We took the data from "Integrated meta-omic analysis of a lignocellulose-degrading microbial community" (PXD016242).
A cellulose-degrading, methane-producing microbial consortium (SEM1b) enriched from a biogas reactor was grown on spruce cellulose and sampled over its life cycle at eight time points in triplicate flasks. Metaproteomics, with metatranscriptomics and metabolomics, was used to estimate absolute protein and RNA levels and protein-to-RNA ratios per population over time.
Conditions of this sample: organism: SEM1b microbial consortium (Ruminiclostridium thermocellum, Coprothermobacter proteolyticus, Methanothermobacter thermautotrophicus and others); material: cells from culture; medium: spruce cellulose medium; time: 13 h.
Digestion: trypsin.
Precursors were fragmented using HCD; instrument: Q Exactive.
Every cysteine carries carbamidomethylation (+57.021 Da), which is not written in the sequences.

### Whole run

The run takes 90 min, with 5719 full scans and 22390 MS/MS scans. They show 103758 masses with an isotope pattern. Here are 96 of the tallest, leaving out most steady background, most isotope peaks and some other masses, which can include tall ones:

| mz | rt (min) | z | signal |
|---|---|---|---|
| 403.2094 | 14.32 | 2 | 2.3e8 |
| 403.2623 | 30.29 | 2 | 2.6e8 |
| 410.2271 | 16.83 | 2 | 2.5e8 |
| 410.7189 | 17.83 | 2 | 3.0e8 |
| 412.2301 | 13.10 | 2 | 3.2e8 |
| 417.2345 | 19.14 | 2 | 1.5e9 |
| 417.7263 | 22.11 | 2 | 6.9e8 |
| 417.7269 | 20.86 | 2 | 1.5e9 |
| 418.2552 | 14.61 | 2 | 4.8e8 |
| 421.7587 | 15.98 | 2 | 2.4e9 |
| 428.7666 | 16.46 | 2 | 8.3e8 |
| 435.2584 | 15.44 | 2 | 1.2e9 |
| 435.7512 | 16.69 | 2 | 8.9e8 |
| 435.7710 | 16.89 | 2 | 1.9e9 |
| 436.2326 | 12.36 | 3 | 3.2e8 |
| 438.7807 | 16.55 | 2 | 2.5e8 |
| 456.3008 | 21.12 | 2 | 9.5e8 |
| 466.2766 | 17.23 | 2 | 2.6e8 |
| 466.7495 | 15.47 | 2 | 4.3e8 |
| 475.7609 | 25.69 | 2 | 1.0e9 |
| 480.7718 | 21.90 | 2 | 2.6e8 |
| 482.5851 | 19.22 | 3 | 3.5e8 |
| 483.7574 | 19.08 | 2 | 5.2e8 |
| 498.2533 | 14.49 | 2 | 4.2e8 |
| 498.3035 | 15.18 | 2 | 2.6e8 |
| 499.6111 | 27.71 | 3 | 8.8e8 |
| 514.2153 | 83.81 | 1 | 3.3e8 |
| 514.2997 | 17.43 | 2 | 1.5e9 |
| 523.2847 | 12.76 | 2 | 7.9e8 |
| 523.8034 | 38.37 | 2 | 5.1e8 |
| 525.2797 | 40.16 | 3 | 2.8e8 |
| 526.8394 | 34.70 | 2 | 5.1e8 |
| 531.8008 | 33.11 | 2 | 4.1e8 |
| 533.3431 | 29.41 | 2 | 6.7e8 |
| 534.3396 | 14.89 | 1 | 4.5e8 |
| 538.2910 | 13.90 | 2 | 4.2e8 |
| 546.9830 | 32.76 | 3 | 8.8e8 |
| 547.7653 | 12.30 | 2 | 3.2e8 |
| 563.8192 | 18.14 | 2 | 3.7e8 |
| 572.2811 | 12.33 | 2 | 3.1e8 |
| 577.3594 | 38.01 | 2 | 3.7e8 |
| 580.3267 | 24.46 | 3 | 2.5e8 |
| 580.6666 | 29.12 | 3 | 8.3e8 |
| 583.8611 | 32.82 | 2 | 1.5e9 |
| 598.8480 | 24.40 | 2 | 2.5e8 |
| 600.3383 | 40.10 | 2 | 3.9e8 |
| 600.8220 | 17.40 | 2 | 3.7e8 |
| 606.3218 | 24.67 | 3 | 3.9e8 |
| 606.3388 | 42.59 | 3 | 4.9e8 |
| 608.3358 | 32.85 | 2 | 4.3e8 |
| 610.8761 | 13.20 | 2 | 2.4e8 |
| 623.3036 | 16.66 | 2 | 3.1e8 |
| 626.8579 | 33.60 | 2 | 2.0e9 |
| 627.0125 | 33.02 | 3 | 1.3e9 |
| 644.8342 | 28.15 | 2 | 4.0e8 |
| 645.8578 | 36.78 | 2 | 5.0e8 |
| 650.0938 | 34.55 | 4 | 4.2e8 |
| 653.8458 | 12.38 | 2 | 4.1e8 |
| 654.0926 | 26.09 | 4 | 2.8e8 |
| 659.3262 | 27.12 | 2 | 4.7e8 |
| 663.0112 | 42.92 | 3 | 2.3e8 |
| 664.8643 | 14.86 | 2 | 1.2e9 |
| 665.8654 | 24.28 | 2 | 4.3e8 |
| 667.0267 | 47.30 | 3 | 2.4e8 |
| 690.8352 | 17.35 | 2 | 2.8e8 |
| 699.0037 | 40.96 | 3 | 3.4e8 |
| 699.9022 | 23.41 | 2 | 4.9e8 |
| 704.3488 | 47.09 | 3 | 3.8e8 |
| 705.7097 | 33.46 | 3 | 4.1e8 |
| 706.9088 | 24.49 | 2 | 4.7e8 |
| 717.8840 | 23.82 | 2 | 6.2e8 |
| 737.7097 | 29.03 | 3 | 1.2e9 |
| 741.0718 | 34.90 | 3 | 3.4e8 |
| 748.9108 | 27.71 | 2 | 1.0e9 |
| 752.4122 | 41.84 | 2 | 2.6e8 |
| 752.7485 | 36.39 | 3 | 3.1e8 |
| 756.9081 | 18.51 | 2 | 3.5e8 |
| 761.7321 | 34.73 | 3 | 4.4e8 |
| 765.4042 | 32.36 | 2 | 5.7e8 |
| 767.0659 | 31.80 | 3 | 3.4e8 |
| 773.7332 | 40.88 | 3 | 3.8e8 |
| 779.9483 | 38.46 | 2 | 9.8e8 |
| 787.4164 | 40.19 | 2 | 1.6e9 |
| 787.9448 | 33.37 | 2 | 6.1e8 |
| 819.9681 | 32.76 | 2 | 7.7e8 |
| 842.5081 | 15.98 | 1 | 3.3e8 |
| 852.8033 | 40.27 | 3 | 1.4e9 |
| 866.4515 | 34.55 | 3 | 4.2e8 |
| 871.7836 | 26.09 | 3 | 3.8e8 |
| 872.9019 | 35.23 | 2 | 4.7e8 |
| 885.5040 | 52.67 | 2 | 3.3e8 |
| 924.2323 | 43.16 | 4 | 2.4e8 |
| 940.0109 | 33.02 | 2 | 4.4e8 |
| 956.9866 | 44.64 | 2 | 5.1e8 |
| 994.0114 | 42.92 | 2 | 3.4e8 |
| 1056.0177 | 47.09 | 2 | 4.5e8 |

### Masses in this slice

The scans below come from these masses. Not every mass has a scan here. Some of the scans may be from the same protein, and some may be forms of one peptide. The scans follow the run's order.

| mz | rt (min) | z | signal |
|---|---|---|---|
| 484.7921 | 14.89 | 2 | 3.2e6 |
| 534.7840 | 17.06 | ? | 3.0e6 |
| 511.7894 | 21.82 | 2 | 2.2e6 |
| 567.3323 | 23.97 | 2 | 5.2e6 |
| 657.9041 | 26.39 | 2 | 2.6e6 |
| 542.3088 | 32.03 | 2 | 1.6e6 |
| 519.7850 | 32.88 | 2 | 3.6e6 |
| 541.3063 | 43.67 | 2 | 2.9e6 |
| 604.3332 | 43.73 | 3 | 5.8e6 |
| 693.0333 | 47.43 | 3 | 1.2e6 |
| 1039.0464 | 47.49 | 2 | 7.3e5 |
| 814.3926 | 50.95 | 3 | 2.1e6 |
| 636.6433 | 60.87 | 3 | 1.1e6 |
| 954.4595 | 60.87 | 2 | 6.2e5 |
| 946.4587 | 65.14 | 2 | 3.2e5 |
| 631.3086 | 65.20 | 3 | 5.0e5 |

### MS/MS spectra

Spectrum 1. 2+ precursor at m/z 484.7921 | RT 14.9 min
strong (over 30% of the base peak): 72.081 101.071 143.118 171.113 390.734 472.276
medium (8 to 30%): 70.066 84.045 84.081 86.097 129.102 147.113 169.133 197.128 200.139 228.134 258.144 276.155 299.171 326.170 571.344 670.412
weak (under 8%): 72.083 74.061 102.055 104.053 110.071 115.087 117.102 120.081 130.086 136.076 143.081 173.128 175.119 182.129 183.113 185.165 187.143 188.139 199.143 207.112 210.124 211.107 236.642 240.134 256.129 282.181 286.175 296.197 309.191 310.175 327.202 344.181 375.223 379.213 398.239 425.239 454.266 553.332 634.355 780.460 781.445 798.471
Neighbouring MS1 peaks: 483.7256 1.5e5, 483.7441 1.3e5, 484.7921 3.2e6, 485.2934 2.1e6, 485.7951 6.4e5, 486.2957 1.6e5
ID: AVQVVPVEK 99%
Source protein: Heat-inducible transcription repressor HrcA (hrcA, A3DF27, Acetivibrio thermocellus)
Labelled peaks: 147.113 (y1), 276.155 (y2), 375.223 (y3), 472.276 (y4), 236.642 (y4 2+), 571.344 (y5), 286.175 (y5 2+), 670.412 (y6), 798.471 (y7), 171.113 (b2), 299.171 (b3), 398.239 (b4), 129.102 (y1-H2O), 130.086 (y1-NH3), 258.144 (y2-H2O), 454.266 (y4-H2O), 553.332 (y5-H2O), 780.460 (y7-H2O), 781.445 (y7-NH3), 390.734 (y7-H2O 2+), 143.118 (a2), 169.133 (internal-VP-CO), 197.128 (internal-VP), 199.143 (internal-VV), 200.139 (internal-VQ-CO), 228.134 (internal-VQ), 296.197 (internal-VVP), 326.170 (internal-PVE), 327.202 (internal-VQV), 425.239 (internal-VPVE), 70.066 (P immonium), 72.081 (V immonium), 84.045 (E-H2O immonium), 84.081 (K-NH3 immonium), 101.071 (Q immonium), 102.055 (E immonium)

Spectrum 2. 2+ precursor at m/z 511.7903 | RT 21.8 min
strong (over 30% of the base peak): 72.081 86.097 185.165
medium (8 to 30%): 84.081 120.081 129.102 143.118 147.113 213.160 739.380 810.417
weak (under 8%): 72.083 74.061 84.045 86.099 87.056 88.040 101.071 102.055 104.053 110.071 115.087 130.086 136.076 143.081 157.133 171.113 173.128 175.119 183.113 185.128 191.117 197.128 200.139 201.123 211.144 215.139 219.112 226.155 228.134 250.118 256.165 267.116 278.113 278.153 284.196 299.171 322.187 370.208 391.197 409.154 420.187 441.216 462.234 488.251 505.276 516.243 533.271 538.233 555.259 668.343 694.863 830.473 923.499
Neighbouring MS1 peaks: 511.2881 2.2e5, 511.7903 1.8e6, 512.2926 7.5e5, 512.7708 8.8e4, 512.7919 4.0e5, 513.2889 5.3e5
ID: VLAAINYMK 99%
Source protein: Heat-inducible transcription repressor HrcA (hrcA, A3DF27, Acetivibrio thermocellus)
Labelled peaks: 147.113 (y1), 278.153 (y2), 441.216 (y3), 555.259 (y4), 668.343 (y5), 739.380 (y6), 810.417 (y7), 923.499 (y8), 213.160 (b2), 284.196 (b3), 129.102 (y1-H2O), 130.086 (y1-NH3), 538.233 (y4-NH3), 185.165 (a2), 115.087 (internal-AA-CO), 143.081 (internal-AA), 157.133 (internal-LA-CO), 185.128 (internal-LA), 200.139 (internal-IN-CO), 228.134 (internal-IN), 250.118 (internal-NY-CO), 256.165 (internal-LAA), 278.113 (internal-NY), 299.171 (internal-AIN), 370.208 (internal-AAIN), 391.197 (internal-INY), 409.154 (internal-NYM), 462.234 (internal-AINY), 72.081 (V immonium), 84.081 (K-NH3 immonium), 86.097 (L/I immonium), 87.056 (N immonium), 104.053 (M immonium), 136.076 (Y immonium)

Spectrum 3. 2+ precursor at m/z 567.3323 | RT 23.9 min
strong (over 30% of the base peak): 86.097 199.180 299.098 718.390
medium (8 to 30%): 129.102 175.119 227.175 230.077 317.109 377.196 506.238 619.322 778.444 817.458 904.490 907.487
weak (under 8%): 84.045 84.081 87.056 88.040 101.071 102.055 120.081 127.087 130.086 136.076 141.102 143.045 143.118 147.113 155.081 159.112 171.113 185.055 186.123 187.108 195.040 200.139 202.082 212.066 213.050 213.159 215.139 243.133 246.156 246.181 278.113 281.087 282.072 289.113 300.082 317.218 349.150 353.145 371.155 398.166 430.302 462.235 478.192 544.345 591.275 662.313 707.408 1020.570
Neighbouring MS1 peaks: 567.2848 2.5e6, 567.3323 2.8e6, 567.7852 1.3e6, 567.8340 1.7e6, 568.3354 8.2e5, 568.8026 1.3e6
ID: ILEAYNIAVK 99%
Source protein: S-adenosylmethionine:tRNA ribosyltransferase-isomerase (queA, A3DE14, Acetivibrio thermocellus)
Labelled peaks: 147.113 (y1), 246.181 (y2), 317.218 (y3), 430.302 (y4), 544.345 (y5), 707.408 (y6), 778.444 (y7), 907.487 (y8), 1020.570 (y9), 227.175 (b2), 129.102 (y1-H2O), 130.086 (y1-NH3), 199.180 (a2), 143.118 (internal-AV-CO), 171.113 (internal-AV), 215.139 (internal-LE-CO), 243.133 (internal-LE), 278.113 (internal-YN), 349.150 (internal-AYN), 462.235 (internal-AYNI), 478.192 (internal-EAYN), 84.045 (E-H2O immonium), 84.081 (K-NH3 immonium), 86.097 (L/I immonium), 87.056 (N immonium), 102.055 (E immonium), 136.076 (Y immonium)

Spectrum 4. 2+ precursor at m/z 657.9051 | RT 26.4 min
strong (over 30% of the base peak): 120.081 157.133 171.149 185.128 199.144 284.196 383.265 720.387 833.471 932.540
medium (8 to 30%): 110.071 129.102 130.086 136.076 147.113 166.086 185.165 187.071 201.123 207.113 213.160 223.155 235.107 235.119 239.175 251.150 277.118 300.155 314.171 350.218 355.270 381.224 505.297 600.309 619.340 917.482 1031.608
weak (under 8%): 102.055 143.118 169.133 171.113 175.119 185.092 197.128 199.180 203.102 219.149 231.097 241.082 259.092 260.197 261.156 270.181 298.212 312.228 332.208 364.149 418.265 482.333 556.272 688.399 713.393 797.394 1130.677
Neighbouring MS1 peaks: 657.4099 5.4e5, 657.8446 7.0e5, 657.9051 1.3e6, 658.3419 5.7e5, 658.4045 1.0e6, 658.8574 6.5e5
ID: ALVVVITNSGTIK 99%
Source protein: Heat-inducible transcription repressor HrcA (hrcA, A3DF27, Acetivibrio thermocellus)
Labelled peaks: 147.113 (y1), 260.197 (y2), 418.265 (y4), 505.297 (y5), 619.340 (y6), 720.387 (y7), 833.471 (y8), 932.540 (y9), 1031.608 (y10), 1130.677 (y11), 185.128 (b2), 284.196 (b3), 383.265 (b4), 482.333 (b5), 129.102 (y1-H2O), 130.086 (y1-NH3), 157.133 (a2), 355.270 (a4), 171.149 (internal-VV-CO), 185.165 (internal-LV-CO), 199.144 (internal-VV), 213.160 (internal-LV), 298.212 (internal-VVV), 312.228 (internal-LVV)

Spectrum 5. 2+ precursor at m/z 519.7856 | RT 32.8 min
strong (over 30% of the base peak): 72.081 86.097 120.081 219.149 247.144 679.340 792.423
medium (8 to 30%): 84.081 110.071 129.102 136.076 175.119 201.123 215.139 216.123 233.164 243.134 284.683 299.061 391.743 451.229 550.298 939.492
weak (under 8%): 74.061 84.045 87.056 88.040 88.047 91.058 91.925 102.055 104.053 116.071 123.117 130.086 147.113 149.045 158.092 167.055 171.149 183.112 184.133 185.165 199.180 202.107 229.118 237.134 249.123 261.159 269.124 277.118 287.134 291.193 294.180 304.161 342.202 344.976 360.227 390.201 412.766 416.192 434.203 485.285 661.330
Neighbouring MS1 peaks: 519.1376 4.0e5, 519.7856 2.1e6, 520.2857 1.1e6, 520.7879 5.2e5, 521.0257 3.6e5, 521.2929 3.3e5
ID: VFIEVFER 99%
Source protein: GMP synthase [glutamine-hydrolyzing] subunit B (guaAB, O26806, Methanothermobacter thermautotrophicus)
Labelled peaks: 175.119 (y1), 304.161 (y2), 451.229 (y3), 550.298 (y4), 679.340 (y5), 792.423 (y6), 939.492 (y7), 247.144 (b2), 360.227 (b3), 158.092 (y1-NH3), 287.134 (y2-NH3), 434.203 (y3-NH3), 661.330 (y5-H2O), 219.149 (a2), 201.123 (internal-EV-CO), 215.139 (internal-IE-CO), 229.118 (internal-EV), 233.164 (internal-FI-CO), 243.134 (internal-IE), 249.123 (internal-FE-CO), 261.159 (internal-FI), 277.118 (internal-FE), 342.202 (internal-IEV), 390.201 (internal-FIE), 72.081 (V immonium), 84.045 (E-H2O immonium), 86.097 (L/I immonium), 102.055 (E immonium), 120.081 (F immonium)

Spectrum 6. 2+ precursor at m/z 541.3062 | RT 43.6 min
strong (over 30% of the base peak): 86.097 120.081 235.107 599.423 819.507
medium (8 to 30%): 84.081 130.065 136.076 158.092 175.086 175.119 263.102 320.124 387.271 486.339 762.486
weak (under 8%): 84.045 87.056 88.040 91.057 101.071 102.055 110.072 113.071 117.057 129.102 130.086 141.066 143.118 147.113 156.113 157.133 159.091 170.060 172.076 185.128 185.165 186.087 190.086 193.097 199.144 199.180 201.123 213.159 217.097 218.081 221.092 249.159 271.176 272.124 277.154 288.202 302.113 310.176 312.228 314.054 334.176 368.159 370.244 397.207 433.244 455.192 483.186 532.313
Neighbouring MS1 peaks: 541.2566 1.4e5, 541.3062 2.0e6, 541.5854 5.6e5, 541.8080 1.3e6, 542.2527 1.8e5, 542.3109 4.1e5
ID: DFGYLVVIR 99%
Source protein: GMP synthase [glutamine-hydrolyzing] subunit B (guaAB, O26806, Methanothermobacter thermautotrophicus)
Labelled peaks: 175.119 (y1), 288.202 (y2), 387.271 (y3), 486.339 (y4), 599.423 (y5), 762.486 (y6), 819.507 (y7), 263.102 (b2), 320.124 (b3), 483.186 (b4), 158.092 (y1-NH3), 271.176 (y2-NH3), 370.244 (y3-NH3), 302.113 (b3-H2O), 88.040 (a1), 235.107 (a2), 455.192 (a4), 185.165 (internal-LV-CO), 193.097 (internal-GY-CO), 199.144 (internal-VV), 213.159 (internal-LV), 221.092 (internal-GY), 249.159 (internal-YL-CO), 277.154 (internal-YL), 312.228 (internal-LVV), 334.176 (internal-GYL), 368.159 (internal-FGY), 433.244 (internal-GYLV), 86.097 (L/I immonium), 120.081 (F immonium), 136.076 (Y immonium)

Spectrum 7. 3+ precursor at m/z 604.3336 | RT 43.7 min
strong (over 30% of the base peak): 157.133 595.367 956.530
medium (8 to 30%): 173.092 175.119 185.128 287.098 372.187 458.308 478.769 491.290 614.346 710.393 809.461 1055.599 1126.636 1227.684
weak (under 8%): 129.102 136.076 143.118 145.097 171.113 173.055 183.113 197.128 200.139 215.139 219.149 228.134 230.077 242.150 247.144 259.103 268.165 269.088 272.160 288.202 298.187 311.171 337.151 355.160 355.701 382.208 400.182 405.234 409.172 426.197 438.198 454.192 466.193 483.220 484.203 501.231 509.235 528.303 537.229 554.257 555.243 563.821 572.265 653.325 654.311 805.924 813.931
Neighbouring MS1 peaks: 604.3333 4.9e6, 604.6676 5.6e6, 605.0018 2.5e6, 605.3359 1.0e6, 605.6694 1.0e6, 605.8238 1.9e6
ID: AIGDNLTAVFVDHGLLR 99%
Source protein: GMP synthase [glutamine-hydrolyzing] subunit B (guaAB, O26806, Methanothermobacter thermautotrophicus)
Labelled peaks: 175.119 (y1), 288.202 (y2), 458.308 (y4), 595.367 (y5), 298.187 (y5 2+), 710.393 (y6), 355.701 (y6 2+), 809.461 (y7), 405.234 (y7 2+), 956.530 (y8), 478.769 (y8 2+), 1055.599 (y9), 528.303 (y9 2+), 1126.636 (y10), 563.821 (y10 2+), 1227.684 (y11), 614.346 (y11 2+), 813.931 (y15 2+), 185.128 (b2), 242.150 (b3), 454.192 (b5-NH3), 157.133 (a2), 143.118 (internal-IG-CO), 145.097 (internal-TA-CO), 171.113 (internal-IG), 173.055 (internal-GD), 173.092 (internal-TA), 197.128 (internal-LT-H2O), 200.139 (internal-NL-CO), 215.139 (internal-LT), 219.149 (internal-VF-CO), 228.134 (internal-NL), 230.077 (internal-DN), 247.144 (internal-VF), 272.160 (internal-TAV), 287.098 (internal-GDN), 400.182 (internal-IGDN)

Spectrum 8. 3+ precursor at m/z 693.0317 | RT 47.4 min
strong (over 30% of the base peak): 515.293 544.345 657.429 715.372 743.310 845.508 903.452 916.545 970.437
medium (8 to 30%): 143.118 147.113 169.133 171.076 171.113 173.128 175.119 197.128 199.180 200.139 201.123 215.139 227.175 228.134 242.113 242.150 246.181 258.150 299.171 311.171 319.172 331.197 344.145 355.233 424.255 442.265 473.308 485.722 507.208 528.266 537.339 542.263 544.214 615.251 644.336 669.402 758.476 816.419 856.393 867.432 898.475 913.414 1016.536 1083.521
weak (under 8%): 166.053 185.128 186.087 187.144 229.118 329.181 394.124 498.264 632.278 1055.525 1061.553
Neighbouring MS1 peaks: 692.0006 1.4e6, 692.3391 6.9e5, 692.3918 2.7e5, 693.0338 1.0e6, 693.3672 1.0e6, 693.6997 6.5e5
ID: ILQSIIDDYISTAEPVGSR 99%
Source protein: Heat-inducible transcription repressor HrcA (hrcA, A3DF27, Acetivibrio thermocellus)
Labelled peaks: 175.119 (y1), 319.172 (y3), 515.293 (y5), 258.150 (y5 2+), 644.336 (y6), 715.372 (y7), 816.419 (y8), 903.452 (y9), 1016.536 (y10), 227.175 (b2), 355.233 (b3), 442.265 (b4), 1061.553 (b9), 498.264 (y5-NH3), 424.255 (b4-H2O), 537.339 (b5-H2O), 199.180 (a2), 311.171 (internal-LQS-H2O), 329.181 (internal-LQS), 344.145 (internal-IDD), 394.124 (internal-DDY), 507.208 (internal-IDDY)

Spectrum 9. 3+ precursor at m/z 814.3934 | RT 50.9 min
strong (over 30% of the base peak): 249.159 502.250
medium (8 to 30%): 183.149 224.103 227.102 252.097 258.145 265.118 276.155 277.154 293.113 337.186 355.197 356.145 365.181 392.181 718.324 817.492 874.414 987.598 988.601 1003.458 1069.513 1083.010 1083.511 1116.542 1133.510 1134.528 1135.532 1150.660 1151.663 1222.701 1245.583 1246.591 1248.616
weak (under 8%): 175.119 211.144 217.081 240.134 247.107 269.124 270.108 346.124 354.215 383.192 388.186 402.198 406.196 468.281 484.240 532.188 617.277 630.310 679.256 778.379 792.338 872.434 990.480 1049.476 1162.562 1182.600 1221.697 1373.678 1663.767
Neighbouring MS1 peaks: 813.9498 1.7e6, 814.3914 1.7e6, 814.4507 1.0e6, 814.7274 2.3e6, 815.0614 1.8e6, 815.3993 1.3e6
ID: YIDASEEFLKELEGVTDPEEK 99%
Source protein: GMP synthase [glutamine-hydrolyzing] subunit B (guaAB, O26806, Methanothermobacter thermautotrophicus)
Labelled peaks: 276.155 (y2), 502.250 (y4), 617.277 (y5), 718.324 (y6), 874.414 (y8), 1003.458 (y9), 1116.542 (y10), 1245.583 (y11), 1373.678 (y12), 1083.010 (y19 2+), 277.154 (b2), 392.181 (b3), 1083.511 (b19 2+), 258.145 (y2-H2O), 484.240 (y4-H2O), 249.159 (a2), 217.081 (internal-SE), 227.102 (internal-PE), 346.124 (internal-SEE), 356.145 (internal-PEE)

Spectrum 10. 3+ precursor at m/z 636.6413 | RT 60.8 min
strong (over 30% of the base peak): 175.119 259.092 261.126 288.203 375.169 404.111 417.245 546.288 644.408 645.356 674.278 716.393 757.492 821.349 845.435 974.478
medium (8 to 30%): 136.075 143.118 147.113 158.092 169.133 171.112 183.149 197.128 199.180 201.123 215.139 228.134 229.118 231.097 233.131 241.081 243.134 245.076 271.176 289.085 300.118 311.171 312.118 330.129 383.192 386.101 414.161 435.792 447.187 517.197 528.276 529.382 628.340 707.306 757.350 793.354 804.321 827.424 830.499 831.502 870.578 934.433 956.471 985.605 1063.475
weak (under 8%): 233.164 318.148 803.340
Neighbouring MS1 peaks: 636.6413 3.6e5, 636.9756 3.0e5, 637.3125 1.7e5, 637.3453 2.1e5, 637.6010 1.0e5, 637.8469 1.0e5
ID: M(ox)LNPSDFIEEAVEEIR 99%
Source protein: GMP synthase [glutamine-hydrolyzing] subunit B (guaAB, O26806, Methanothermobacter thermautotrophicus)
Labelled peaks: 175.119 (y1), 288.203 (y2), 417.245 (y3), 546.288 (y4), 645.356 (y5), 716.393 (y6), 845.435 (y7), 974.478 (y8), 261.126 (b2), 375.169 (b3), 674.278 (b6), 821.349 (b7), 934.433 (b8), 1063.475 (b9), 158.092 (y1-NH3), 271.176 (y2-NH3), 528.276 (y4-H2O), 827.424 (y7-H2O), 956.471 (y8-H2O), 197.128 (b2-CH4SO), 311.171 (b3-CH4SO), 757.350 (b7-CH4SO), 803.340 (b7-H2O), 804.321 (b7-NH3), 233.131 (a2), 793.354 (a7), 143.118 (internal-AV-CO), 171.112 (internal-AV), 201.123 (internal-VE-CO), 215.139 (internal-IE-CO), 228.134 (internal-LN), 229.118 (internal-VE), 231.097 (internal-EE-CO), 241.081 (internal-EE-H2O), 243.134 (internal-IE), 259.092 (internal-EE), 300.118 (internal-PSD), 312.118 (internal-EEA-H2O), 330.129 (internal-EEA), 414.161 (internal-NPSD), 447.187 (internal-PSDF)

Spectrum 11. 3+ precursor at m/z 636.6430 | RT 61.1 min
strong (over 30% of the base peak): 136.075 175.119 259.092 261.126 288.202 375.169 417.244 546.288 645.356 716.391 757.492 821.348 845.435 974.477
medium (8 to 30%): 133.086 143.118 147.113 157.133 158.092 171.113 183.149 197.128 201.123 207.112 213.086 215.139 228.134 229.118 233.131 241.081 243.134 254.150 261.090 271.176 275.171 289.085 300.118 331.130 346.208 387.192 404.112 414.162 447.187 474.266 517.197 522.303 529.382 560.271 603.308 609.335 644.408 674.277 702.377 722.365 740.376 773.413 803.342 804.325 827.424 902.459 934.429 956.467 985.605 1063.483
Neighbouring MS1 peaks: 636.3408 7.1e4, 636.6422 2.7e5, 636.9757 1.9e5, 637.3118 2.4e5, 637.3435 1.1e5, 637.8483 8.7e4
Same precursor as scan 10 and at about the same time. The peaks in common include that scan's y1, y2, y3, y4, y5, y6, y7 and y8.
ID: M(ox)LNPSDFIEEAVEEIR 99%
Source protein: GMP synthase [glutamine-hydrolyzing] subunit B (guaAB, O26806, Methanothermobacter thermautotrophicus)
Labelled peaks: 175.119 (y1), 288.202 (y2), 417.244 (y3), 546.288 (y4), 645.356 (y5), 716.391 (y6), 845.435 (y7), 974.477 (y8), 261.126 (b2), 375.169 (b3), 674.277 (b6), 821.348 (b7), 934.429 (b8), 1063.483 (b9), 158.092 (y1-NH3), 271.176 (y2-NH3), 827.424 (y7-H2O), 956.467 (y8-H2O), 197.128 (b2-CH4SO), 803.342 (b7-H2O), 804.325 (b7-NH3), 233.131 (a2), 143.118 (internal-AV-CO), 171.113 (internal-AV), 201.123 (internal-VE-CO), 215.139 (internal-IE-CO), 228.134 (internal-LN), 229.118 (internal-VE), 241.081 (internal-EE-H2O), 243.134 (internal-IE), 259.092 (internal-EE), 300.118 (internal-PSD), 414.162 (internal-NPSD), 447.187 (internal-PSDF), 560.271 (internal-PSDFI)

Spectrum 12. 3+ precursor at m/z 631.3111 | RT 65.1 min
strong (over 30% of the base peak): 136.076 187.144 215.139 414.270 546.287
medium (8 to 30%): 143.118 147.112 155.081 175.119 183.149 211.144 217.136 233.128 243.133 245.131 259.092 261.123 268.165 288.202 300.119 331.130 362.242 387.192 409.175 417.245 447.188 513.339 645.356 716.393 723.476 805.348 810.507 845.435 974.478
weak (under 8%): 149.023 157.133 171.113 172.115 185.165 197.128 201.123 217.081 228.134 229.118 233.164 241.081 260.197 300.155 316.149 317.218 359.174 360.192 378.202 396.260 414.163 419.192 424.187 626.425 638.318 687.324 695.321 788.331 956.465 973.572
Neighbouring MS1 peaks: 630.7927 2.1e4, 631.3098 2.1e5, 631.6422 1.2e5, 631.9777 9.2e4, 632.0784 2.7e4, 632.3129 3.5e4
Against scan 10, this peptide measures about 15.99 Da lighter. The peaks in common include that scan's y1, y2, y3, y4, y5, y6, y7 and y8. Moved by the same mass: that scan's b2 to 245.131, b3 to 359.174, b7 to 805.348.
ID: MLNPSDFIEEAVEEIR 99%
Source protein: GMP synthase [glutamine-hydrolyzing] subunit B (guaAB, O26806, Methanothermobacter thermautotrophicus)
Labelled peaks: 175.119 (y1), 288.202 (y2), 417.245 (y3), 546.287 (y4), 645.356 (y5), 716.393 (y6), 845.435 (y7), 974.478 (y8), 245.131 (b2), 359.174 (b3), 805.348 (b7), 956.465 (y8-H2O), 788.331 (b7-NH3), 217.136 (a2), 300.119 (internal-PSD), 300.155 (internal-EAV), 414.163 (internal-NPSD), 447.188 (internal-PSDF)

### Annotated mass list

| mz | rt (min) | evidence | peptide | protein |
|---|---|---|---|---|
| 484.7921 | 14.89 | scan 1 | AVQVVPVEK | hrcA |
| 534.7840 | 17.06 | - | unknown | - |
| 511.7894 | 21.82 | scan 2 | VLAAINYMK | hrcA |
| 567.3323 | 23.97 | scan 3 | ILEAYNIAVK | queA |
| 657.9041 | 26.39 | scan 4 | ALVVVITNSGTIK | hrcA |
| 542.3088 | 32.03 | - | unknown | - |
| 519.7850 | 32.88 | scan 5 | VFIEVFER | guaAB |
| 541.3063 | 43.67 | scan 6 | DFGYLVVIR | guaAB |
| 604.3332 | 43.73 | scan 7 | AIGDNLTAVFVDHGLLR | guaAB |
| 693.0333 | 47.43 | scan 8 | ILQSIIDDYISTAEPVGSR | hrcA |
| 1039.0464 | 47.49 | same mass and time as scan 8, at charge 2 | ILQSIIDDYISTAEPVGSR | hrcA |
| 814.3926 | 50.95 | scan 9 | YIDASEEFLKELEGVTDPEEK | guaAB |
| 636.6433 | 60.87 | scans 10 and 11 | M(ox)LNPSDFIEEAVEEIR | guaAB |
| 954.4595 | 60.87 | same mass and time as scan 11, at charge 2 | M(ox)LNPSDFIEEAVEEIR | guaAB |
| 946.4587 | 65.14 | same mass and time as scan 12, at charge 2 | MLNPSDFIEEAVEEIR | guaAB |
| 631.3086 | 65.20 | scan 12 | MLNPSDFIEEAVEEIR | guaAB |

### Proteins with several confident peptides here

- Scans 1, 2, 4 and 8: 4 peptides of Heat-inducible transcription repressor HrcA (hrcA, A3DF27, Acetivibrio thermocellus). These scans cover residues 10-28, 137-145, 148-160 and 325-333 of its 351 residues.
- Scans 5, 6, 7, 9, 10, 11 and 12: 5 peptides of GMP synthase [glutamine-hydrolyzing] subunit B (guaAB, O26806, Methanothermobacter thermautotrophicus). These scans cover residues 1-16, 44-60, 79-99, 106-113 and 248-256 of its 308 residues.